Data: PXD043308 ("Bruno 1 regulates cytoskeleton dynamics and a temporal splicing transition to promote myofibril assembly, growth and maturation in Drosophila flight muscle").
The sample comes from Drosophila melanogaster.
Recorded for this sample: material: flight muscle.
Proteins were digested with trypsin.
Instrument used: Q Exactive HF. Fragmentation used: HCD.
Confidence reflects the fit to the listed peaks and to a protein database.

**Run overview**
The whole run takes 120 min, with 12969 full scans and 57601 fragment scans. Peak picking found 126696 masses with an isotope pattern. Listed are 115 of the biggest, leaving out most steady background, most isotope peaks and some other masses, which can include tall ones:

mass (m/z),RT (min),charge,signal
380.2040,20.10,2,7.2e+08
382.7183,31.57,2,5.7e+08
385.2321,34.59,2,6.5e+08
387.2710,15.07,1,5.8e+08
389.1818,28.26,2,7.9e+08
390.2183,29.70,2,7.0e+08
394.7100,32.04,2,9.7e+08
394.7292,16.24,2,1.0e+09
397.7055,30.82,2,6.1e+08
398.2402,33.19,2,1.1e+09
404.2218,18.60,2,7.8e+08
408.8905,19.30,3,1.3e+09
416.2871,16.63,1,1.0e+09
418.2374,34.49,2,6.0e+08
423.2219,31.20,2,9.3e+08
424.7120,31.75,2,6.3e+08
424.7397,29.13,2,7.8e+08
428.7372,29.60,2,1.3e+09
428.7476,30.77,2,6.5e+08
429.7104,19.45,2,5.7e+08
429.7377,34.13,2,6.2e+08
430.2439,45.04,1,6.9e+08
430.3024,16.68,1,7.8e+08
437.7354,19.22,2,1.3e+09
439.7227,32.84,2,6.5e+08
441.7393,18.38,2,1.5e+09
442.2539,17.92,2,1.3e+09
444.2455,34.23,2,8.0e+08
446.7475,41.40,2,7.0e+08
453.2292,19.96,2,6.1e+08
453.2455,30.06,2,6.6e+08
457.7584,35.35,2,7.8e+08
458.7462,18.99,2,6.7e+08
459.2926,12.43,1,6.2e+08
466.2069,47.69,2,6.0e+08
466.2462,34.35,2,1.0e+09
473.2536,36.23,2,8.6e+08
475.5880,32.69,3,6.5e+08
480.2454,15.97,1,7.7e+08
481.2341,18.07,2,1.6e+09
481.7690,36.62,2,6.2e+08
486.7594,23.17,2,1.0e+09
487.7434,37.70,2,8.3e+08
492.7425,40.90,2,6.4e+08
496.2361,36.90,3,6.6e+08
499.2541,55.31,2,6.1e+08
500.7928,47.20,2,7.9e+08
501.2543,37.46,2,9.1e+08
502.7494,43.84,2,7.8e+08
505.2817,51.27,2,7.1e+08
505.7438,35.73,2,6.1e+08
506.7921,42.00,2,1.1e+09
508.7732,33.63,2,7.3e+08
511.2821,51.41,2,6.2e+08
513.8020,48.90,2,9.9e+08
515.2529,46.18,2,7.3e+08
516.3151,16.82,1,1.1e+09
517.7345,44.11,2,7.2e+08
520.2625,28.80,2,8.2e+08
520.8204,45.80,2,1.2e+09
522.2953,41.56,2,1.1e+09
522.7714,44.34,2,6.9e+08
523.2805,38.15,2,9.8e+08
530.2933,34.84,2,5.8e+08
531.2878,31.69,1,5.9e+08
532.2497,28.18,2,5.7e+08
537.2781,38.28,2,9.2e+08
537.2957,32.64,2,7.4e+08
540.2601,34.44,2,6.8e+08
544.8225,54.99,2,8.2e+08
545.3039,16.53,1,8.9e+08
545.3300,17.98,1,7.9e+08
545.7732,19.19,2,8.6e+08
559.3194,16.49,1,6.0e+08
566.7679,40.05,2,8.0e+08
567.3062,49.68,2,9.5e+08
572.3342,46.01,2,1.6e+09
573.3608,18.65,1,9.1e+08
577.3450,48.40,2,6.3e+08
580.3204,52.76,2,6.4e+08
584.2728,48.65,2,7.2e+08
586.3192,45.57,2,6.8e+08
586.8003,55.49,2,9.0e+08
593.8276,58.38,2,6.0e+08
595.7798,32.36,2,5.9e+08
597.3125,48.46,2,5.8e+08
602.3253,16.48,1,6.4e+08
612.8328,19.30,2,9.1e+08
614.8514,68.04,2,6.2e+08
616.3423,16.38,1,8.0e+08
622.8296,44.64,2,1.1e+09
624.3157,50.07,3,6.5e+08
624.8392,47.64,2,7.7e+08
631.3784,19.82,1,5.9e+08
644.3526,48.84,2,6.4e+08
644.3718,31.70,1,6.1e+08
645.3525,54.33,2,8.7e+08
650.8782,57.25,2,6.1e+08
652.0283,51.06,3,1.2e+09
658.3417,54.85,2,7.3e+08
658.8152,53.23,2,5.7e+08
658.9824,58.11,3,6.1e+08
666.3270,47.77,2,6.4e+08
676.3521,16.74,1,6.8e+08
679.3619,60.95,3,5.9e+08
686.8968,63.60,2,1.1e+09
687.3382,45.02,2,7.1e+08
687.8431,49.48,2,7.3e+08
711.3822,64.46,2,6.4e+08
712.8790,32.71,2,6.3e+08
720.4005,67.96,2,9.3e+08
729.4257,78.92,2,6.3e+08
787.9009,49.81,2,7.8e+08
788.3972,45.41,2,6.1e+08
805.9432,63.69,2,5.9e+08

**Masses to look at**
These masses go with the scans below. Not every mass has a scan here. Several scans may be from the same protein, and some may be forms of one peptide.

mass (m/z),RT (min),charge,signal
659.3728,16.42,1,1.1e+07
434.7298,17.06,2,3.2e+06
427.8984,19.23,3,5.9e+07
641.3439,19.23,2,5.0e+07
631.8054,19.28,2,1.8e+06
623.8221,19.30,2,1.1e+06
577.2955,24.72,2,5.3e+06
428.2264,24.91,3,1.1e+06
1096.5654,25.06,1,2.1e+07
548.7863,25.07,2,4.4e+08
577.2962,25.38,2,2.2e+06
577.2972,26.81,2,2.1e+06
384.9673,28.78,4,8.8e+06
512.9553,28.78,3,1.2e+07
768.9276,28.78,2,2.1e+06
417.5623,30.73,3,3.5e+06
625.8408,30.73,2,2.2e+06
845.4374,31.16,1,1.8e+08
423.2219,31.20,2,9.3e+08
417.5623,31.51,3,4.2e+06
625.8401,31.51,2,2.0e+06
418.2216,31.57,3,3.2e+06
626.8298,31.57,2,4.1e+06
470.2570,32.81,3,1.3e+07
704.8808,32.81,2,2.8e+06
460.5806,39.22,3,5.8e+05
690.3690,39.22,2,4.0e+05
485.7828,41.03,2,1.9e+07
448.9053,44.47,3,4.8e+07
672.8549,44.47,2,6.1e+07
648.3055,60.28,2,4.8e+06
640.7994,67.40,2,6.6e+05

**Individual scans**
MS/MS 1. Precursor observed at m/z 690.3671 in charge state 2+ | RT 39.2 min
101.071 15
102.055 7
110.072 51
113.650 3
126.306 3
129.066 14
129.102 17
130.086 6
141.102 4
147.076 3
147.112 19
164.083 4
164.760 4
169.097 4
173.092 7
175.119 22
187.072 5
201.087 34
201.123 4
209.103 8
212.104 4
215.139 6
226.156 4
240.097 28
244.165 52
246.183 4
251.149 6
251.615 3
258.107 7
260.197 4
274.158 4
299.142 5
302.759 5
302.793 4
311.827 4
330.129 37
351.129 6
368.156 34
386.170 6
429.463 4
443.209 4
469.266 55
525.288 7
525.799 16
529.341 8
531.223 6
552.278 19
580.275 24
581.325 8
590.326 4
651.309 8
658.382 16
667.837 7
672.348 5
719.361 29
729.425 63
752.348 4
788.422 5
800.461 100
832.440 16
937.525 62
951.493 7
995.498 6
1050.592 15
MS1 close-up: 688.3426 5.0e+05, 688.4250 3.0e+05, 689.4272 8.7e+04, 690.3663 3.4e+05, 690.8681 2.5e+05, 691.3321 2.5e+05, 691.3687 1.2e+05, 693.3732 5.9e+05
Proposed sequence: AEELHAAEVK[Formyl]VR, probability 0.90
Protein: Myosin heavy chain, muscle (Mhc, P05661)
Annotation: 102.055 is immonium E, 110.072 is immonium H, 173.092 is a2, 175.119 is y1, 201.087 is b2, 209.103 is int. HA, 251.149 is int. LH, 330.129 is b3, 443.209 is b4, 469.266 is y8++, 525.799 is y9++, 529.341 is y4, 552.278 is a5, 580.275 is b5, 581.325 is y10-H2O++, 590.326 is y10++, 651.309 is b6, 658.382 is y5, 729.425 is y6, 800.461 is y7, 937.525 is y8, 1050.592 is y9

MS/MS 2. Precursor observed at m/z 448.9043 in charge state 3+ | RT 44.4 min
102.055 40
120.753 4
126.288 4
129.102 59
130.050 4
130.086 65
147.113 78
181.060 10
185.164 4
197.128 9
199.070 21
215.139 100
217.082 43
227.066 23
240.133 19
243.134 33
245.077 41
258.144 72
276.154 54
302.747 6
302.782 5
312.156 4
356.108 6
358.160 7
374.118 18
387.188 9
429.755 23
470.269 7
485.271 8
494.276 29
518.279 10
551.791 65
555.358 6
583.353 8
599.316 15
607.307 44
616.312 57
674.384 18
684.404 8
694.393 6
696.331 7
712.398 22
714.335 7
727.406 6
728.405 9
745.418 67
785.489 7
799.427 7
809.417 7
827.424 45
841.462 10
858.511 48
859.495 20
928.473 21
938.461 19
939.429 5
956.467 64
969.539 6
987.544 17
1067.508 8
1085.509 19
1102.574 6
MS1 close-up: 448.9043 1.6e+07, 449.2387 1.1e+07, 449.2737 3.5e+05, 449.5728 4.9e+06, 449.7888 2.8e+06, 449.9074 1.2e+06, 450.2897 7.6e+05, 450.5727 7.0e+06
Proposed sequence: IEDEIARLEEK, probability 0.99
Protein: Myosin heavy chain, muscle (Mhc, P05661)
Annotation: 102.055 is immonium E, 129.102 is y1-H2O, 130.086 is y1-NH3, 147.113 is y1, 215.139 is a2, 217.082 is int. ED-CO, 227.066 is int. ED-H2O, 243.134 is b2, 245.077 is int. ED, 258.144 is y2-H2O, 276.154 is y2, 356.108 is int. EDE-H2O, 358.160 is b3, 374.118 is int. EDE, 387.188 is y3-H2O, 429.755 is y7++, 470.269 is int. EIAR, 485.271 is y8-H2O++, 494.276 is y8++, 518.279 is y4, 551.791 is y9++, 607.307 is y10-H2O++, 616.312 is y10++, 674.384 is y5, 727.406 is y6-H2O, 745.418 is y6, 799.427 is a7, 809.417 is b7-H2O, 827.424 is b7, 858.511 is y7, 969.539 is y8-H2O, 987.544 is y8, 1102.574 is y9

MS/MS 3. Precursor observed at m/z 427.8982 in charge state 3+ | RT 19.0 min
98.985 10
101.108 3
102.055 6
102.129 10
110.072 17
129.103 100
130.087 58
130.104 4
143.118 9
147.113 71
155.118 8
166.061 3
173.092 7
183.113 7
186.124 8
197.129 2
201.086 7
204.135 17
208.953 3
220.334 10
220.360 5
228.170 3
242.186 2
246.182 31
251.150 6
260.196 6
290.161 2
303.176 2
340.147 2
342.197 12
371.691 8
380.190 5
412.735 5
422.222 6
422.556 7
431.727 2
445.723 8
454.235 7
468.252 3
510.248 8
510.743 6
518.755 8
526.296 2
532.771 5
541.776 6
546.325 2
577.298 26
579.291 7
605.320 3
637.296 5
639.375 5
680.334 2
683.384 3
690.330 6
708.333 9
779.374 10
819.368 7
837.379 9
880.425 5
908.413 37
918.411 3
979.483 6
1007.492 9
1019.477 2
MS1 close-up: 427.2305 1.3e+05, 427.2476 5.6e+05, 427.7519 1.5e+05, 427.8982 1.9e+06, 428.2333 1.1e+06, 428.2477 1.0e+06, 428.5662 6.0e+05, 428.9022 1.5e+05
Proposed sequence: KAEELH[Carbamidomethyl]AAEVK, probability 0.65
Protein: Myosin heavy chain, muscle (Mhc, P05661), if the peptide is right
Annotation: 101.108 is a1, 102.055 is immonium E, 110.072 is immonium H, 129.103 is y1-H2O, 130.087 is y1-NH3, 147.113 is y1, 173.092 is int. AE-CO, 183.113 is b2-NH3, 201.086 is int. AE, 228.170 is y2-H2O, 246.182 is y2, 412.735 is y7++, 422.222 is precursor-NH3+++, 422.556 is precursor-NH3+++ iso1, 445.723 is b8-NH3++, 454.235 is b8++, 468.252 is y8-H2O++, 510.248 is b9-NH3++, 518.755 is b9++, 532.771 is y9-H2O++, 541.776 is y9++, 577.298 is y10++, 1019.477 is b9-NH3

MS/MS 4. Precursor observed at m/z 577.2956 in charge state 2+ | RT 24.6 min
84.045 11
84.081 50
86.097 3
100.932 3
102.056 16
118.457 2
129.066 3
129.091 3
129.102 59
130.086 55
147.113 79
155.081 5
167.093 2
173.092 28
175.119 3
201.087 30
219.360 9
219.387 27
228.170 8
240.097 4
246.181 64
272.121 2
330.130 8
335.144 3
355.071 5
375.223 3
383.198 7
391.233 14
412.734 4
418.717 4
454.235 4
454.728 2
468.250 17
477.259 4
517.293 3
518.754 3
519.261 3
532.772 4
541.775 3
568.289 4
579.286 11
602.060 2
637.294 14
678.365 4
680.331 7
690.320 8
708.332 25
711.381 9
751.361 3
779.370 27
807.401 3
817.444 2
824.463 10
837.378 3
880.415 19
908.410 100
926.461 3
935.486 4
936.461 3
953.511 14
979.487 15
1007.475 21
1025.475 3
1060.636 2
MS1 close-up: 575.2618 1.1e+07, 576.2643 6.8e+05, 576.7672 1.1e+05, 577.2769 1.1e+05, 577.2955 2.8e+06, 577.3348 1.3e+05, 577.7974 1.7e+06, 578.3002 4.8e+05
Against scan 1, this peptide measures about 226.14 Da lighter. The peaks in common include that scan's b2 and b3. Moved by the same mass, divided by the ion's charge: that scan's y8 to 711.381 (y6 here), y9 to 824.463 (y7 here), y9++ to 412.734 (y7++ here), y10++ to 477.259 (y8++ here).
Proposed sequence: AEELH[Carbamidomethyl]AAEVK, probability 0.90
Protein: Myosin heavy chain, muscle (Mhc, P05661)
Annotation: 84.045 is immonium E-H2O, 84.081 is immonium K-NH3, 86.097 is immonium L/I, 102.056 is immonium E, 129.102 is y1-H2O, 130.086 is y1-NH3, 147.113 is y1, 173.092 is a2, 201.087 is b2, 228.170 is y2-H2O, 246.181 is y2, 330.130 is b3, 375.223 is y3, 412.734 is y7++, 468.250 is y8-H2O++, 477.259 is y8++, 517.293 is y5, 532.772 is y9-H2O++, 541.775 is y9++, 568.289 is precursor-H2O++, 637.294 is b5, 680.331 is a6, 690.320 is b6-H2O, 708.332 is b6, 711.381 is y6, 779.370 is b7, 824.463 is y7, 880.415 is a8, 908.410 is b8, 935.486 is y8-H2O, 953.511 is y8, 979.487 is a9, 1007.475 is b9

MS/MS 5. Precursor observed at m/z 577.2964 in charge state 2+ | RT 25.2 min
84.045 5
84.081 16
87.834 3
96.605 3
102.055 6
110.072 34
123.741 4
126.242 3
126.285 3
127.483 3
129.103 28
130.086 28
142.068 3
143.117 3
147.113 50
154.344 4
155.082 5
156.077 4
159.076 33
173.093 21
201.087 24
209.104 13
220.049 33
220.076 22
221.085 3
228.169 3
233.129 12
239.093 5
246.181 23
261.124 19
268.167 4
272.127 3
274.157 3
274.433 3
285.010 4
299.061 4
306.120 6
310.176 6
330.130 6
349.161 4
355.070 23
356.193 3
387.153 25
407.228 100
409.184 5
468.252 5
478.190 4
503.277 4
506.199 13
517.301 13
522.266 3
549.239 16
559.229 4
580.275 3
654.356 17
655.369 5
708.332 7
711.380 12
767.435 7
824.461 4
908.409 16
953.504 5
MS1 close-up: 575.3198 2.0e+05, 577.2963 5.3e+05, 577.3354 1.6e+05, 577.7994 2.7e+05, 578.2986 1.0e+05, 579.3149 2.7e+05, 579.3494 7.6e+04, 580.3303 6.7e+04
Same precursor as scan 4. Recurring here: that scan's b6, b8, y1, y2, y5, y6, y7 and y8.
Proposed sequence: AEELH[Carbamidomethyl]AAEVK, probability 0.70
Protein: Myosin heavy chain, muscle (Mhc, P05661), if the peptide is right
Annotation: 84.045 is immonium E-H2O, 84.081 is immonium K-NH3, 102.055 is immonium E, 110.072 is immonium H, 129.103 is y1-H2O, 130.086 is y1-NH3, 147.113 is y1, 173.093 is a2, 201.087 is b2, 228.169 is y2-H2O, 246.181 is y2, 330.130 is b3, 356.193 is y6++, 468.252 is y8-H2O++, 517.301 is y5, 708.332 is b6, 711.380 is y6, 824.461 is y7, 908.409 is b8, 953.504 is y8

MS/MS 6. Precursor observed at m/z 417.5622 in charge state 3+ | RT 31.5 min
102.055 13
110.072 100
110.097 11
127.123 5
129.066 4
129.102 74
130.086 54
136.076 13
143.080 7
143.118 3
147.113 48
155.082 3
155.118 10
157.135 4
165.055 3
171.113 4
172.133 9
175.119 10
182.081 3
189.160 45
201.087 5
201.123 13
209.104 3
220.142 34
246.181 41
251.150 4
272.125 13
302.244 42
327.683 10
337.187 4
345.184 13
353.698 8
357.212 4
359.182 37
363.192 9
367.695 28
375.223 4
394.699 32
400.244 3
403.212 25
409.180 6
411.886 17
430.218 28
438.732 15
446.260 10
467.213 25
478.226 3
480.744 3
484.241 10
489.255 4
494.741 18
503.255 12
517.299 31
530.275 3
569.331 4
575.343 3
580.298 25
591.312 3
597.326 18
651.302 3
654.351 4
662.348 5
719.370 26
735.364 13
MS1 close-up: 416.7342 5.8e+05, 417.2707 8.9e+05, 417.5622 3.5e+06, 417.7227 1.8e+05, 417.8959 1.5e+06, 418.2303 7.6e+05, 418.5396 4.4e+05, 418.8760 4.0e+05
Relative to scan 4, this peptide measures about 97.09 Da heavier. The peaks in common include scan 4's y1, y2, y3 and y5.
Proposed sequence: [Delta:H(2)C(2)]-KAEELHAAEVK, probability 0.90
Protein: Myosin heavy chain, muscle (Mhc, P05661)
Annotation: 102.055 is immonium E, 110.072 is immonium H, 127.123 is a1, 129.102 is y1-H2O, 130.086 is y1-NH3, 143.080 is int. AA, 147.113 is y1, 155.118 is b1, 201.087 is int. AE, 209.104 is int. HA, 246.181 is y2, 251.150 is int. LH, 272.125 is int. AAE, 327.683 is y6++, 337.187 is b3-H2O, 357.212 is y3-H2O, 359.182 is b6-NH3++, 367.695 is b6++, 375.223 is y3, 394.699 is b7-NH3++, 403.212 is b7++, 409.180 is int. HAAE, 411.886 is precursor-NH3+++, 430.218 is b8-NH3++, 438.732 is b8++, 446.260 is y4, 467.213 is b4-NH3, 484.241 is b4, 494.741 is b9-NH3++, 503.255 is b9++, 517.299 is y5, 569.331 is a5, 580.298 is b5-NH3, 597.326 is b5, 654.351 is y6

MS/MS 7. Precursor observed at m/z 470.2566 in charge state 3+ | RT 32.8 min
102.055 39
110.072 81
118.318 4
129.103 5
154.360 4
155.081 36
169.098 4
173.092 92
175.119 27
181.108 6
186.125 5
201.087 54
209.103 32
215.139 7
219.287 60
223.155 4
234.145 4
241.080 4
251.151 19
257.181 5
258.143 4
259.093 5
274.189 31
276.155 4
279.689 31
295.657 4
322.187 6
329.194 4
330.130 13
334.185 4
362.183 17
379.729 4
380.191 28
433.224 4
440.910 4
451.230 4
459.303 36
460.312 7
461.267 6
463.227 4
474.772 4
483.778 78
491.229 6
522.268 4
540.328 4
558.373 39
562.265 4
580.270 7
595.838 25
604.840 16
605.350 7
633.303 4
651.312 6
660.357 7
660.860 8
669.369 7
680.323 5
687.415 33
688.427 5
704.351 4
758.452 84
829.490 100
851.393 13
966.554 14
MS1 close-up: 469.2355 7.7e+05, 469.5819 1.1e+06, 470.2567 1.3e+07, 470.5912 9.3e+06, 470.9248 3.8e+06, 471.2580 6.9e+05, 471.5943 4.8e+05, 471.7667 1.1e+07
Compared with scan 1, the neutral mass is about 29.03 Da heavier. Shared peaks include scan 1's b2, b3, b5, b6 and y1. Shifted by that mass: that scan's y4 to 558.373, y5 to 687.415, y6 to 758.452, y7 to 829.490, y8 to 966.554.
Proposed sequence: AEELHAAEVK[Carbamidomethyl]VR, probability 0.90
Protein: Myosin heavy chain, muscle (Mhc, P05661)
Annotation: 102.055 is immonium E, 110.072 is immonium H, 173.092 is a2, 175.119 is y1, 181.108 is int. HA-CO, 201.087 is b2, 209.103 is int. HA, 223.155 is int. LH-CO, 241.080 is int. EE-H2O, 251.151 is int. LH, 259.093 is int. EE, 274.189 is y2, 279.689 is y4++, 322.187 is int. LHA, 330.130 is b3, 362.183 is int. ELH-H2O, 379.729 is y6++, 380.191 is int. ELH, 451.230 is int. ELHA, 459.303 is y3, 474.772 is y8-H2O++, 483.778 is y8++, 558.373 is y4, 562.265 is b5-H2O, 580.270 is b5, 595.838 is y10-H2O++, 604.840 is y10++, 633.303 is b6-H2O, 651.312 is b6, 660.357 is y11-H2O++, 660.860 is y11-H2O++ iso1, 669.369 is y11++, 687.415 is y5, 758.452 is y6, 829.490 is y7, 851.393 is b8, 966.554 is y8

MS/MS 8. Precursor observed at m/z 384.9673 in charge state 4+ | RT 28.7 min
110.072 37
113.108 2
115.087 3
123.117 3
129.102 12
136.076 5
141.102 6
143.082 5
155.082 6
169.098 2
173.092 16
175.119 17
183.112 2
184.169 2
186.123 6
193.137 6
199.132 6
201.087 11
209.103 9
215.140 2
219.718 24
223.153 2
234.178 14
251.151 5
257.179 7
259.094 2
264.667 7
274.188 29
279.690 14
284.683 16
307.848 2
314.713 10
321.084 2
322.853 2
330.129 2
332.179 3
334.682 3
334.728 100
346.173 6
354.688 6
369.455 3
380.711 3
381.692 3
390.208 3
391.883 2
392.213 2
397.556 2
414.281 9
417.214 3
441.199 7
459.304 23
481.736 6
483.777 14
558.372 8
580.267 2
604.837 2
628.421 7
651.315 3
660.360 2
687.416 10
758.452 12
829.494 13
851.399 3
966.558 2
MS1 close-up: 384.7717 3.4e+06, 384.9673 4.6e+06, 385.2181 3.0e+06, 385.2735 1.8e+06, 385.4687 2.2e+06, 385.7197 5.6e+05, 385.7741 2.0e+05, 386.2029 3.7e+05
Relative to scan 7, the neutral mass is about 128.09 Da heavier. Recurring here: that scan's y4, y4++, y5, y6, y7, y8, y8++ and y10++.
Proposed sequence: KAEELHAAEVK[Carbamidomethyl]VR, probability 0.90
Protein: Myosin heavy chain, muscle (Mhc, P05661)
Annotation: 110.072 is immonium H, 115.087 is int. AA-CO, 143.082 is int. AA, 173.092 is int. AE-CO, 175.119 is y1, 183.112 is b2-NH3, 201.087 is int. AE, 209.103 is int. HA, 223.153 is int. LH-CO, 251.151 is int. LH, 259.094 is int. EE, 274.188 is y2, 279.690 is y4++, 322.853 is y8+++, 330.129 is int. AEE, 346.173 is b6-NH3++, 354.688 is b6++, 380.711 is precursor-NH3++++, 381.692 is b7-NH3++, 390.208 is b7++, 417.214 is b8-NH3++, 441.199 is b4-NH3, 459.304 is y3, 481.736 is b9-NH3++, 483.777 is y8++, 558.372 is y4, 604.837 is y10++, 660.360 is y11-H2O++, 687.416 is y5, 758.452 is y6, 829.494 is y7, 966.558 is y8

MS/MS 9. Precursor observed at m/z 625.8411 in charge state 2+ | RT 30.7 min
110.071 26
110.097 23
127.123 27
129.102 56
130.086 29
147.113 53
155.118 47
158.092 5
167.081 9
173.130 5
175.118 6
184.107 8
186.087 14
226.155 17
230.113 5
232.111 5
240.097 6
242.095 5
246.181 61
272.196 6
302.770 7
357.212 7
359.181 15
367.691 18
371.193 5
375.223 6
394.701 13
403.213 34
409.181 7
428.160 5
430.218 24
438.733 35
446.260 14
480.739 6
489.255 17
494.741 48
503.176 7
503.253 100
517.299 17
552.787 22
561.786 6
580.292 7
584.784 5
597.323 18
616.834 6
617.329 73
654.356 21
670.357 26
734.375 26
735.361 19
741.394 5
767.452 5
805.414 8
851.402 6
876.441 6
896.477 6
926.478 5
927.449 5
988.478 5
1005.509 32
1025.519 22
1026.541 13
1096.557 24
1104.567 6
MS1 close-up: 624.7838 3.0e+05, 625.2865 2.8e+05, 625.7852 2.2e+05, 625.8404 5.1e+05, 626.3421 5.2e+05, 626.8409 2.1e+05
The same neutral mass as scan 6, in a different charge state. The peaks in common include that scan's b8++, b9++, y1, y2, y3, y4, y5 and y6.
Proposed sequence: [Delta:H(2)C(2)]-KAEELHAAEVK, probability 0.90
Protein: Myosin heavy chain, muscle (Mhc, P05661)
Annotation: 110.071 is immonium H, 127.123 is a1, 129.102 is y1-H2O, 130.086 is y1-NH3, 147.113 is y1, 155.118 is b1, 226.155 is b2, 246.181 is y2, 357.212 is y3-H2O, 359.181 is b6-NH3++, 367.691 is b6++, 371.193 is int. AAEV, 375.223 is y3, 394.701 is b7-NH3++, 403.213 is b7++, 409.181 is int. HAAE, 430.218 is b8-NH3++, 438.733 is b8++, 446.260 is y4, 494.741 is b9-NH3++, 503.253 is b9++, 517.299 is y5, 552.787 is b10++, 580.292 is b5-NH3, 597.323 is b5, 616.834 is precursor-H2O++, 617.329 is precursor-NH3++, 654.356 is y6, 734.375 is b6, 767.452 is y7, 805.414 is b7, 876.441 is b8, 896.477 is y8, 988.478 is b9-NH3, 1005.509 is b9, 1025.519 is y9, 1096.557 is y10, 1104.567 is b10

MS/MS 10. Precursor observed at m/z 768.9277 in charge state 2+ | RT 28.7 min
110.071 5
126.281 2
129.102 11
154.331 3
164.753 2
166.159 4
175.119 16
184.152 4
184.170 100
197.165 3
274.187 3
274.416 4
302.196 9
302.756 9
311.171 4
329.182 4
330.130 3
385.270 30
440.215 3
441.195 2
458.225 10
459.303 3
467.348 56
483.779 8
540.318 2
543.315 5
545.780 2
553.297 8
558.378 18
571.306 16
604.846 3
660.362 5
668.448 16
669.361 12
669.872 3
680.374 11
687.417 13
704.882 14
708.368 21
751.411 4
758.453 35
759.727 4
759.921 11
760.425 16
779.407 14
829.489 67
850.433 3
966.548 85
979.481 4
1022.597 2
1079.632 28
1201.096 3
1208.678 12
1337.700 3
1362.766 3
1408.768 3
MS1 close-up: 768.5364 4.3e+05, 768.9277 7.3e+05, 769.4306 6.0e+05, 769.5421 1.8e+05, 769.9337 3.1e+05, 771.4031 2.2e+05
Same neutral mass as scan 8, at another charge and at about the same time. The peaks in common include scan 8's y3, y4, y5, y6, y7, y8, y8++ and y10++.
Proposed sequence: KAEELHAAEVK[Carbamidomethyl]VR, probability 0.90
Protein: Myosin heavy chain, muscle (Mhc, P05661)
Annotation: 110.071 is immonium H, 175.119 is y1, 274.187 is y2, 311.171 is b3-H2O, 329.182 is b3, 330.130 is int. AEE, 440.215 is b4-H2O, 441.195 is b4-NH3, 458.225 is b4, 459.303 is y3, 483.779 is y8++, 540.318 is y9++, 543.315 is a5, 553.297 is b5-H2O, 558.378 is y4, 571.306 is b5, 604.846 is y10++, 660.362 is y11-H2O++, 669.361 is y11++, 680.374 is a6, 687.417 is y5, 704.882 is y12++, 708.368 is b6, 751.411 is a7, 758.453 is y6, 759.921 is precursor-H2O++, 760.425 is precursor-NH3++, 779.407 is b7, 829.489 is y7, 850.433 is b8, 966.548 is y8, 979.481 is b9, 1079.632 is y9, 1208.678 is y10, 1337.700 is y11, 1408.768 is y12

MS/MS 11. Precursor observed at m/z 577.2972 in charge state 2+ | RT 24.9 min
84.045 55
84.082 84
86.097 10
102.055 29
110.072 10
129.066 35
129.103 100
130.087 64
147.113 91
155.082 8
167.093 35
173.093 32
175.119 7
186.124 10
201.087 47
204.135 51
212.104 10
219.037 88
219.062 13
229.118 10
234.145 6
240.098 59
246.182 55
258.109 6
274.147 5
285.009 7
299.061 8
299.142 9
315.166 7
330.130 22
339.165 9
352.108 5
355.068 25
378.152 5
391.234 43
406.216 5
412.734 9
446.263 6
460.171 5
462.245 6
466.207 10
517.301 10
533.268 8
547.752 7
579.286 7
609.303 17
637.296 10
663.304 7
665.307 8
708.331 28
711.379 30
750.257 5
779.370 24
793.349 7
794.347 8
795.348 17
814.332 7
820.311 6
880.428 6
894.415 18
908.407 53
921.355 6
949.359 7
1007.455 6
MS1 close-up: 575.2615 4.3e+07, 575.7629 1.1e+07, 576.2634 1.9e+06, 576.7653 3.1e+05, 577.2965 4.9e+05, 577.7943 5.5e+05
Same precursor as scan 4 and at about the same time. Shared peaks include scan 4's b6, b7, b8, y1, y2, y5, y6 and y7++.
Proposed sequence: AEELH[Carbamidomethyl]AAEVK, probability 0.90
Protein: Myosin heavy chain, muscle (Mhc, P05661)
Annotation: 84.045 is immonium E-H2O, 84.082 is immonium K-NH3, 86.097 is immonium L/I, 102.055 is immonium E, 110.072 is immonium H, 129.103 is y1-H2O, 130.087 is y1-NH3, 147.113 is y1, 173.093 is a2, 201.087 is b2, 246.182 is y2, 330.130 is b3, 412.734 is y7++, 446.263 is y4, 466.207 is int. H[Carbamidomethyl]AAE, 517.301 is y5, 533.268 is y9-NH3++, 609.303 is a5, 637.296 is b5, 708.331 is b6, 711.379 is y6, 779.370 is b7, 908.407 is b8

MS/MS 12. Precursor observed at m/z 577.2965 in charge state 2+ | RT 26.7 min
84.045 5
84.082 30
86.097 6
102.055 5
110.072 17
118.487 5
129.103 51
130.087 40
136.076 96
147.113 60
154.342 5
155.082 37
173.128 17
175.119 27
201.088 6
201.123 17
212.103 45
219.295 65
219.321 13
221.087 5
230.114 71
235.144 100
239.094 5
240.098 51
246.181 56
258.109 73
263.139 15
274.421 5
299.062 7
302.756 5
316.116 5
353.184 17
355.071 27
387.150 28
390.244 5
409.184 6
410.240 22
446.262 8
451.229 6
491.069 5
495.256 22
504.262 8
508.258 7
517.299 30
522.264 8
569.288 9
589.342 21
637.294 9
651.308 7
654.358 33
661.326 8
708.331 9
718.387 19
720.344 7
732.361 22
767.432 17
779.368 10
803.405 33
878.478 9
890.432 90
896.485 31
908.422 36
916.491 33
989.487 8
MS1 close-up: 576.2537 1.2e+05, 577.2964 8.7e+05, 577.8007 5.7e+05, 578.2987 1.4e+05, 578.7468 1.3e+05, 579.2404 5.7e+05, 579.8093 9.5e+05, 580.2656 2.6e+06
Proposed sequence: AE[Carbamidomethyl]ELHAAEVK, probability 0.40 / [Carbamidomethyl]-AEELHAAEVK, probability 0.30
The doubt is over which residue is modified.
Protein: Myosin heavy chain, muscle (Mhc, P05661), if the peptide is right
Annotation, taking the likeliest candidate: 84.045 is immonium E-H2O, 84.082 is immonium K-NH3, 86.097 is immonium L/I, 102.055 is immonium E, 110.072 is immonium H, 129.103 is y1-H2O, 130.087 is y1-NH3, 147.113 is y1, 230.114 is a2, 240.098 is b2-H2O, 246.181 is y2, 258.109 is b2, 387.150 is b3, 409.184 is int. HAAE, 446.262 is y4, 451.229 is int. ELHA, 517.299 is y5, 637.294 is b5, 654.358 is y6, 708.331 is b6, 779.368 is b7, 878.478 is y8-H2O, 896.485 is y8

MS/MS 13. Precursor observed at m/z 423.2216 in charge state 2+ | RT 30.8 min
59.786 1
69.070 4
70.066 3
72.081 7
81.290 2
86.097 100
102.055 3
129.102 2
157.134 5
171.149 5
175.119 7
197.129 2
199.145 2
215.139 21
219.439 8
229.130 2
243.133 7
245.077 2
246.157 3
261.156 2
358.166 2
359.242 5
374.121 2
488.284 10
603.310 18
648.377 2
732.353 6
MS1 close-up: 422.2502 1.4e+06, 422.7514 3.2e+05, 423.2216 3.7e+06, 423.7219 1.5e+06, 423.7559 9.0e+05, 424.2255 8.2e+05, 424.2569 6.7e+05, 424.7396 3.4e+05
Against scan 2, the neutral mass is about 499.26 Da lighter. The peaks in common include that scan's b2 and b3. Shifted by that mass: that scan's y5 to 175.119 (y1 here), y6 to 246.157 (y2 here), y7 to 359.242 (y3 here), y8 to 488.284 (y4 here), y9 to 603.310 (y5 here).
Proposed sequence: IEDEIAR, probability 0.99
Protein: Myosin heavy chain, muscle (Mhc, P05661)
Annotation: 86.097 is immonium L/I, 102.055 is immonium E, 175.119 is y1, 215.139 is a2, 229.130 is y2-NH3, 243.133 is b2, 245.077 is int. ED, 246.157 is y2, 358.166 is b3, 359.242 is y3, 374.121 is int. EDE, 488.284 is y4, 603.310 is y5, 732.353 is y6

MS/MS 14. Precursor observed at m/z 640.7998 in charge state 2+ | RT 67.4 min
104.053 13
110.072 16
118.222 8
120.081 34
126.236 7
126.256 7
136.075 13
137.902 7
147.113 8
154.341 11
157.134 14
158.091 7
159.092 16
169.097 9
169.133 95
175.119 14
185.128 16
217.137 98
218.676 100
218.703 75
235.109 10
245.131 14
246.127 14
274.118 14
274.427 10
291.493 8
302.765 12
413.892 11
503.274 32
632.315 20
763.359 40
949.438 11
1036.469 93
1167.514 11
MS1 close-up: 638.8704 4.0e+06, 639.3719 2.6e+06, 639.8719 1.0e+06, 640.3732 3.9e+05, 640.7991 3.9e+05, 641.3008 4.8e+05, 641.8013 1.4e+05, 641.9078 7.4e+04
Proposed sequence: IMSWMQ[Deamidated]AWAR, probability 0.99
Protein: Myosin heavy chain, muscle (Mhc, P05661)
Annotation: 104.053 is immonium M, 158.091 is y1-NH3, 159.092 is immonium W, 175.119 is y1, 217.137 is a2, 245.131 is b2, 246.127 is int. SW-CO, 274.118 is int. SW, 503.274 is y4, 632.315 is y5, 763.359 is y6, 949.438 is y7, 1036.469 is y8, 1167.514 is y9

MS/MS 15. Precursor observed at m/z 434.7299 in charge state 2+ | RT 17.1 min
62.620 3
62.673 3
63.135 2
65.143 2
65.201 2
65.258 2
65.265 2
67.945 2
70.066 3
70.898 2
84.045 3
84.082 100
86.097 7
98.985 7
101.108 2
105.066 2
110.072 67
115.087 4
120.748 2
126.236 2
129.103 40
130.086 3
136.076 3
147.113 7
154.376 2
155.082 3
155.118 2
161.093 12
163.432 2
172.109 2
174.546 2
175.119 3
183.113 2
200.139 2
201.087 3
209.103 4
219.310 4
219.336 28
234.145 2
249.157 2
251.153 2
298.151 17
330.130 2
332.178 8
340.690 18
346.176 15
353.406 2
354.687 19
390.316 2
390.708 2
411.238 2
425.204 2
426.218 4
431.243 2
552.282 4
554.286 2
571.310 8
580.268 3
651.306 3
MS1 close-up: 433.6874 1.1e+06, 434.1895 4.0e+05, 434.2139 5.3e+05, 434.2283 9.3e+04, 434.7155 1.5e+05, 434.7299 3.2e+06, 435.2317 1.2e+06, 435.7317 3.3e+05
Relative to scan 10, this peptide measures about 668.40 Da lighter. The peaks in common include that scan's b5. Moved by the same mass: that scan's y7 to 161.093 (y2 here), y8 to 298.151 (y3 here), y9 to 411.238 (y4 here).
Proposed sequence: KAEELHAA, probability 0.95
Protein: Myosin heavy chain, muscle (Mhc, P05661)
Annotation: 84.045 is immonium E-H2O, 84.082 is immonium K-NH3, 86.097 is immonium L/I, 101.108 is a1, 110.072 is immonium H, 161.093 is y2, 183.113 is b2-NH3, 200.139 is b2, 298.151 is y3, 330.130 is int. AEE, 346.176 is b6-NH3++, 354.687 is b6++, 411.238 is y4, 426.218 is precursor-NH3++, 554.286 is b5-NH3, 571.310 is b5, 651.306 is y6-H2O

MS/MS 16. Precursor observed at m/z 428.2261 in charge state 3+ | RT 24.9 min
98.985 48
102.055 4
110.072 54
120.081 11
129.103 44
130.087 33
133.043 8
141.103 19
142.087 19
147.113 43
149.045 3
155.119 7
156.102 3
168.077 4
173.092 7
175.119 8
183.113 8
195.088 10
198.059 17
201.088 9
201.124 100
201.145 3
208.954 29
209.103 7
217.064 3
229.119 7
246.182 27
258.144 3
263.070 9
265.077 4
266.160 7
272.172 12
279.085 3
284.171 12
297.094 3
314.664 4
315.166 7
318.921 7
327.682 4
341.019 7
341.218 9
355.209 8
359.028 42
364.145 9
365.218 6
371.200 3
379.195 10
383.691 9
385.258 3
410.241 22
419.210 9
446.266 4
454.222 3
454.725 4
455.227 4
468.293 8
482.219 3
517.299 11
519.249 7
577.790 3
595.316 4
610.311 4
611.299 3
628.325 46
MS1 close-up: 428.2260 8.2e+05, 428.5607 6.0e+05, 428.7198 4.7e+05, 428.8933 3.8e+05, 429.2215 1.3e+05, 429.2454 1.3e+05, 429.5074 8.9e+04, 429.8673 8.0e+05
Proposed sequence: no reliable match

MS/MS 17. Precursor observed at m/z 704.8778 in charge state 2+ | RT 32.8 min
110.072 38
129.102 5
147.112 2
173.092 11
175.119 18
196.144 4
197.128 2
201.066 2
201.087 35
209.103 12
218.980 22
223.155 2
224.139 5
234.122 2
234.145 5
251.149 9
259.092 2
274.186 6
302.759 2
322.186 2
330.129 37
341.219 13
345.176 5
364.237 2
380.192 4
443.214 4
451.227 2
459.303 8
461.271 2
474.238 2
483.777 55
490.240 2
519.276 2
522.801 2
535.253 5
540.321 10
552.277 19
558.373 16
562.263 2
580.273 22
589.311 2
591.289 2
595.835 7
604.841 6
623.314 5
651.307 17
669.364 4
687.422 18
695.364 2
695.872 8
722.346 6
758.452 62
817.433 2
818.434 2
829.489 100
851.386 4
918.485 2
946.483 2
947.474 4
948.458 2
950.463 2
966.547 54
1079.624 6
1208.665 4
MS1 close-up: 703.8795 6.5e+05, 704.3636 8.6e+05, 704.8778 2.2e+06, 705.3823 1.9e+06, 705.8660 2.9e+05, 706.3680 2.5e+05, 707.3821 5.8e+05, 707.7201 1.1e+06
The same neutral mass as scan 7, at another charge and at about the same time. Shared peaks include scan 7's y4, y5, y6, y7, y8, y8++, y10++ and y11++.
Proposed sequence: AEELHAAEVK[Carbamidomethyl]VR, probability 0.90
Protein: Myosin heavy chain, muscle (Mhc, P05661)
Annotation: 110.072 is immonium H, 173.092 is a2, 175.119 is y1, 201.087 is b2, 209.103 is int. HA, 223.155 is int. LH-CO, 251.149 is int. LH, 259.092 is int. EE, 274.186 is y2, 322.186 is int. LHA, 330.129 is b3, 380.192 is int. ELH, 443.214 is b4, 451.227 is int. ELHA, 459.303 is y3, 483.777 is y8++, 540.321 is y9++, 552.277 is a5, 558.373 is y4, 562.263 is b5-H2O, 580.273 is b5, 595.835 is y10-H2O++, 604.841 is y10++, 623.314 is a6, 651.307 is b6, 669.364 is y11++, 687.422 is y5, 695.872 is precursor-H2O++, 722.346 is b7, 758.452 is y6, 829.489 is y7, 851.386 is b8, 950.463 is b9, 966.547 is y8, 1079.624 is y9, 1208.665 is y10

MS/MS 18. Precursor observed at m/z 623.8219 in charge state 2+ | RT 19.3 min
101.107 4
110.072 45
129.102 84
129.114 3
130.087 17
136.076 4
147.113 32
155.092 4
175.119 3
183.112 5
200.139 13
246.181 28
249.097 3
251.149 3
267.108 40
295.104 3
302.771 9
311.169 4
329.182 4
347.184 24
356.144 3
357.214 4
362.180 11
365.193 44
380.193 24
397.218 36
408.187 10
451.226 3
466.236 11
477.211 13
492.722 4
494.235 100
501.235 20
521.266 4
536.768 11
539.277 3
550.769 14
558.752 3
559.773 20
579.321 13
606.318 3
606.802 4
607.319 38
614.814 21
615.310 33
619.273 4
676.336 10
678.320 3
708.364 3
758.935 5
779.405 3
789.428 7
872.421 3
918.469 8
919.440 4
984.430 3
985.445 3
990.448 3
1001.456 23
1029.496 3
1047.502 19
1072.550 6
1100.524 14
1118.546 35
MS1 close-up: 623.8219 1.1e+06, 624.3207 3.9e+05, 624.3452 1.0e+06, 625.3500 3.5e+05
Against scan 6, the neutral mass is about 4.04 Da lighter. The peaks in common include scan 6's y1 and y2. Moved by the same mass, divided by the ion's charge: scan 6's b9++ to 501.235.
Proposed sequence: KAEELHAAEVK plus a sodium ion in place of a proton (+21.982 Da), site not determined, probability 0.90
Protein: Myosin heavy chain, muscle (Mhc, P05661)
Annotation: 101.107 is a1, 110.072 is immonium H, 129.102 is y1-H2O, 130.087 is y1-NH3, 147.113 is y1, 183.112 is b2-NH3, 200.139 is b2, 246.181 is y2, 251.149 is int. LH, 311.169 is b3-H2O, 329.182 is b3, 362.180 is int. ELH-H2O, 380.193 is int. ELH, 451.226 is y8-NH3++, 492.722 is b9-NH3++, 501.235 is b9++, 521.266 is y5-H2O, 539.277 is y5, 550.769 is b10++, 559.773 is y10++, 614.814 is precursor-H2O++, 615.310 is precursor-NH3++, 676.336 is y6, 708.364 is b6, 779.405 is b7, 789.428 is y7, 918.469 is y8, 984.430 is b9-NH3, 1001.456 is b9, 1029.496 is y9-H2O, 1047.502 is y9, 1100.524 is b10, 1118.546 is y10

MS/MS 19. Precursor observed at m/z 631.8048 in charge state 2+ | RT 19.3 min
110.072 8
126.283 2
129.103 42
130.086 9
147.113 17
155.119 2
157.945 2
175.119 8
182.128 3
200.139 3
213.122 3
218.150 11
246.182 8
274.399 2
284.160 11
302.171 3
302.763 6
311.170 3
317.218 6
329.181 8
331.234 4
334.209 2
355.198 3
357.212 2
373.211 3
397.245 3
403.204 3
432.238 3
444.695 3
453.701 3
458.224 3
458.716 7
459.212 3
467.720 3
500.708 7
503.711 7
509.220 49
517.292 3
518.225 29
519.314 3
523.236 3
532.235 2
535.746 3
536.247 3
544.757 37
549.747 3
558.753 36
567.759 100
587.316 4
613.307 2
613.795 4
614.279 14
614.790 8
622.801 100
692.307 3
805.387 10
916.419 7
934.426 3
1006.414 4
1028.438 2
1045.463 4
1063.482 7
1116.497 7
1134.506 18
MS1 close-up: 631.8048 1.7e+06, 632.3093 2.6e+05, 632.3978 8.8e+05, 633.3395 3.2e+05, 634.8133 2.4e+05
Proposed sequence: no reliable match

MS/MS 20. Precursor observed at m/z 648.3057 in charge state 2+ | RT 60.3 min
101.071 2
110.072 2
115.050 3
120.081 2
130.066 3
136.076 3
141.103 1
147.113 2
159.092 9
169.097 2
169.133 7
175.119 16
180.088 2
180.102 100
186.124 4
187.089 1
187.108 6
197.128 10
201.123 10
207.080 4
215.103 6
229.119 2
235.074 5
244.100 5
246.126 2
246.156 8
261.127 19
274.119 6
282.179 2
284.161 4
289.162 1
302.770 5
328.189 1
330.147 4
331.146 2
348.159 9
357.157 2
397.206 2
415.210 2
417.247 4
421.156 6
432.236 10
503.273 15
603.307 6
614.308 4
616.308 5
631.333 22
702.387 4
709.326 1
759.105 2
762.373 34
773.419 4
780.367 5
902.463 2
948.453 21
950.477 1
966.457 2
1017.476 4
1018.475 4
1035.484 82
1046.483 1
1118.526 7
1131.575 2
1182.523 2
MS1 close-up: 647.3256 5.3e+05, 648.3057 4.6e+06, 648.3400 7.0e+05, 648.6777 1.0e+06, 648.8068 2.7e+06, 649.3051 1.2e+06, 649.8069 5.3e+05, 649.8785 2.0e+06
Compared with scan 14, the neutral mass is about 15.01 Da heavier. Recurring here: scan 14's y1 and y4. Moved by the same mass: that scan's y9 to 1182.523.
Proposed sequence: IM[Oxidation]SWMQAWAR, probability 0.99
Protein: Myosin heavy chain, muscle (Mhc, P05661)
Annotation: 101.071 is immonium Q, 159.092 is immonium W, 175.119 is y1, 197.128 is b2-CH4SO, 207.080 is int. M[Oxidation]S-CO, 235.074 is int. M[Oxidation]S, 246.126 is int. SW-CO, 246.156 is y2, 261.127 is b2, 274.119 is int. SW, 284.161 is b3-CH4SO, 330.147 is b3-H2O, 331.146 is int. MQA, 348.159 is b3, 415.210 is y3-NH3, 421.156 is int. M[Oxidation]SW, 432.236 is y3, 503.273 is y4, 614.308 is y5-NH3, 616.308 is precursor-CH4SO++, 631.333 is y5, 762.373 is y6, 948.453 is y7, 1017.476 is y8-H2O, 1018.475 is y8-H2O iso1, 1035.484 is y8, 1118.526 is y9-CH4SO, 1182.523 is y9

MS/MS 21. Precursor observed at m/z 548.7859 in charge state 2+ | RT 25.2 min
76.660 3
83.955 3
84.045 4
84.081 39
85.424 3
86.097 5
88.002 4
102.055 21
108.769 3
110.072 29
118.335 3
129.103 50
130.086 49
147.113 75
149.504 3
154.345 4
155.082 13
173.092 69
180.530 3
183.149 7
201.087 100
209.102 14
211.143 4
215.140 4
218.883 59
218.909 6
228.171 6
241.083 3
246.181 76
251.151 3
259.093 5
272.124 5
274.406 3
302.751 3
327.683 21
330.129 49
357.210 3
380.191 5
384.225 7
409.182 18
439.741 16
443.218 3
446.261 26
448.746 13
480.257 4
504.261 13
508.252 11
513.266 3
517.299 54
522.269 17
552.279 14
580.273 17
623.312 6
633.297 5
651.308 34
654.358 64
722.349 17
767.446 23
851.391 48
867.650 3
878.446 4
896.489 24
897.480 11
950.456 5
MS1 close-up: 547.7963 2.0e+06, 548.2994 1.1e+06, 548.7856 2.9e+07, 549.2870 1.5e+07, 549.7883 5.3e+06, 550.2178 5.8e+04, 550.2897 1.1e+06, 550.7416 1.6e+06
Relative to scan 4, the neutral mass is about 57.02 Da lighter. Shared peaks include scan 4's b2, b3, y1, y2 and y5. Moved by the same mass: that scan's b5 to 580.273, b6 to 651.308, b7 to 722.349, b8 to 851.391, b9 to 950.456.
Proposed sequence: AEELHAAEVK, probability 0.99
Protein: Myosin heavy chain, muscle (Mhc, P05661)
Annotation: 84.045 is immonium E-H2O, 84.081 is immonium K-NH3, 86.097 is immonium L/I, 102.055 is immonium E, 110.072 is immonium H, 129.103 is y1-H2O, 130.086 is y1-NH3, 147.113 is y1, 173.092 is a2, 201.087 is b2, 209.102 is int. HA, 228.171 is y2-H2O, 241.083 is int. EE-H2O, 246.181 is y2, 251.151 is int. LH, 259.093 is int. EE, 272.124 is int. AAE, 327.683 is y6++, 330.129 is b3, 357.210 is y3-H2O, 380.191 is int. ELH, 384.225 is y7++, 409.182 is int. HAAE, 439.741 is y8-H2O++, 443.218 is b4, 446.261 is y4, 448.746 is y8++, 504.261 is y9-H2O++, 513.266 is y9++, 517.299 is y5, 552.279 is a5, 580.273 is b5, 623.312 is a6, 633.297 is b6-H2O, 651.308 is b6, 654.358 is y6, 722.349 is b7, 767.446 is y7, 851.391 is b8, 896.489 is y8, 950.456 is b9

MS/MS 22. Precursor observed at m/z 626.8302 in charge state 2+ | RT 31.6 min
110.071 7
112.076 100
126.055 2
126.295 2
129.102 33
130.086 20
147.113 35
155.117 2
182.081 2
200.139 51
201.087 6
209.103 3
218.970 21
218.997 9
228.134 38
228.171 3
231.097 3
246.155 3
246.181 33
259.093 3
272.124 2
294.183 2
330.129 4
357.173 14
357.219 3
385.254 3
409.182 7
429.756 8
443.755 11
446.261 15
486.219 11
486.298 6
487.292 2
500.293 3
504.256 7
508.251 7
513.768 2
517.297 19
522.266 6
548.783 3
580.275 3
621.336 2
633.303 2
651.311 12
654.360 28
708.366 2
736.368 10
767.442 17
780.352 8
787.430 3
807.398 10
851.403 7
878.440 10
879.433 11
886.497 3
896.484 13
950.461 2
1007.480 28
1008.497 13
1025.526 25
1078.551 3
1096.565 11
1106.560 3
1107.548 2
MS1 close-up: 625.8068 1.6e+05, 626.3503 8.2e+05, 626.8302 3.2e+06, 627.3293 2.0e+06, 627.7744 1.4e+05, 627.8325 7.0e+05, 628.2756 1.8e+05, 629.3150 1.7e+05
Against scan 9, this peptide measures about 1.98 Da heavier. The peaks in common include scan 9's y2, y4, y5, y6, y7, y8, y9 and y10. Moved by the same mass: scan 9's b2 to 228.134, b6 to 736.368, b7 to 807.398, b8 to 878.440, b9 to 1007.480.
Proposed sequence: K[Formyl]AEELHAAEVK, probability 0.90
Protein: Myosin heavy chain, muscle (Mhc, P05661)
Annotation: 110.071 is immonium H, 129.102 is a1, 130.086 is y1-NH3, 147.113 is y1, 200.139 is a2, 201.087 is int. AE, 209.103 is int. HA, 228.134 is b2, 228.171 is y2-H2O, 231.097 is int. EE-CO, 246.181 is y2, 259.093 is int. EE, 272.124 is int. AAE, 330.129 is int. AEE, 357.173 is b3, 409.182 is int. HAAE, 446.261 is y4, 486.219 is b4, 517.297 is y5, 548.783 is y10++, 654.360 is y6, 708.366 is a6, 736.368 is b6, 767.442 is y7, 807.398 is b7, 878.440 is b8, 896.484 is y8, 1007.480 is b9, 1008.497 is y9-NH3, 1025.526 is y9, 1078.551 is y10-H2O, 1096.565 is y10

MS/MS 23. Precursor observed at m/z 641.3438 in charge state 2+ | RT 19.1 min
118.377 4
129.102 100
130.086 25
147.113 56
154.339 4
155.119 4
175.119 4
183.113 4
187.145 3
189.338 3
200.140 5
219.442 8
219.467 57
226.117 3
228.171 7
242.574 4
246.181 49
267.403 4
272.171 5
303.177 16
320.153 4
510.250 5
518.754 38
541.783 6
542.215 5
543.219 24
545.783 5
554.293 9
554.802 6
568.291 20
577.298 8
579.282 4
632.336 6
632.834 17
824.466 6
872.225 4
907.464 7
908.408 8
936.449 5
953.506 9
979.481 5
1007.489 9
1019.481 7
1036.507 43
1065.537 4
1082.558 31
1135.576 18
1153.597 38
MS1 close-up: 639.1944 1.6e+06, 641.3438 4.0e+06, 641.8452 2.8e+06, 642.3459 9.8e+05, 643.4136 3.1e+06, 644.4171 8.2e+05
Against scan 22, this peptide measures about 29.03 Da heavier. The peaks in common include that scan's y1 and y2. Moved by the same mass: scan 22's b8 to 907.464, b9 to 1036.507.
Proposed sequence: KAEELH[Carbamidomethyl]AAEVK, probability 0.70
Protein: Myosin heavy chain, muscle (Mhc, P05661), if the peptide is right
Annotation: 129.102 is y1-H2O, 130.086 is y1-NH3, 147.113 is y1, 183.113 is b2-NH3, 200.140 is b2, 228.171 is y2-H2O, 246.181 is y2, 518.754 is b9++, 541.783 is y9++, 568.291 is b10++, 577.298 is y10++, 632.336 is precursor-H2O++, 632.834 is precursor-NH3++, 824.466 is y7, 907.464 is b8, 953.506 is y8, 1019.481 is b9-NH3, 1036.507 is b9, 1082.558 is y9, 1135.576 is b10

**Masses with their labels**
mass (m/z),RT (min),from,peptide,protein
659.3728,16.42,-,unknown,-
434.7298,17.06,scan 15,KAEELHAA,Mhc
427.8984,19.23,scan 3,KAEELH[Carbamidomethyl]AAEVK (uncertain),"Mhc, if the peptide is right"
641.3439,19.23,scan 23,KAEELH[Carbamidomethyl]AAEVK (uncertain),"Mhc, if the peptide is right"
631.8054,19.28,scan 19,unknown,-
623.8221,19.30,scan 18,KAEELHAAEVK with a sodium ion in place of a proton (+21.982 Da) (unlocalised),Mhc
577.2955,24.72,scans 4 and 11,AEELH[Carbamidomethyl]AAEVK,Mhc
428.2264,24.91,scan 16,unknown,-
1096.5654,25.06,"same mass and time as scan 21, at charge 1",AEELHAAEVK,Mhc
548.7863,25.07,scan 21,AEELHAAEVK,Mhc
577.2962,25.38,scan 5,AEELH[Carbamidomethyl]AAEVK (uncertain),"Mhc, if the peptide is right"
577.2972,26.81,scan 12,AE[Carbamidomethyl]ELHAAEVK (only a guess),"Mhc, if the peptide is right"
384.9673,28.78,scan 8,KAEELHAAEVK[Carbamidomethyl]VR,Mhc
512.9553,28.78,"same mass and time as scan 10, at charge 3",KAEELHAAEVK[Carbamidomethyl]VR,Mhc
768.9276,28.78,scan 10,KAEELHAAEVK[Carbamidomethyl]VR,Mhc
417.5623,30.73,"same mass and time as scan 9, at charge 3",[Delta:H(2)C(2)]-KAEELHAAEVK,Mhc
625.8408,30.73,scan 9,[Delta:H(2)C(2)]-KAEELHAAEVK,Mhc
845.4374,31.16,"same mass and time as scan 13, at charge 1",IEDEIAR,Mhc
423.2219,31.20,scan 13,IEDEIAR,Mhc
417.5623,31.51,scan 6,[Delta:H(2)C(2)]-KAEELHAAEVK,Mhc
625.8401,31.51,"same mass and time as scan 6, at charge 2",[Delta:H(2)C(2)]-KAEELHAAEVK,Mhc
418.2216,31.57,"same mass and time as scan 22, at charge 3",K[Formyl]AEELHAAEVK,Mhc
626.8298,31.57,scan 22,K[Formyl]AEELHAAEVK,Mhc
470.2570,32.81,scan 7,AEELHAAEVK[Carbamidomethyl]VR,Mhc
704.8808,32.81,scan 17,AEELHAAEVK[Carbamidomethyl]VR,Mhc
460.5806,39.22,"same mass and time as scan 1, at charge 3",AEELHAAEVK[Formyl]VR,Mhc
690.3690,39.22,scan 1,AEELHAAEVK[Formyl]VR,Mhc
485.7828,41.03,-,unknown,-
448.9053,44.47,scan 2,IEDEIARLEEK,Mhc
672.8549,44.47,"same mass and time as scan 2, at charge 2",IEDEIARLEEK,Mhc
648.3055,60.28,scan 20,IM[Oxidation]SWMQAWAR,Mhc
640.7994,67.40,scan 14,IMSWMQ[Deamidated]AWAR,Mhc

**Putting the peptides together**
- Scans 1, 2, 4, 6, 7, 8, 9, 10, 11, 13, 14, 15, 17, 18, 20, 21 and 22: 8 peptides of Myosin heavy chain, muscle (Mhc, P05661). These scans cover residues 783-792, 844-854 and 857-869 of its 1962 residues. Scans 3, 5, 12 and 23 may belong here too.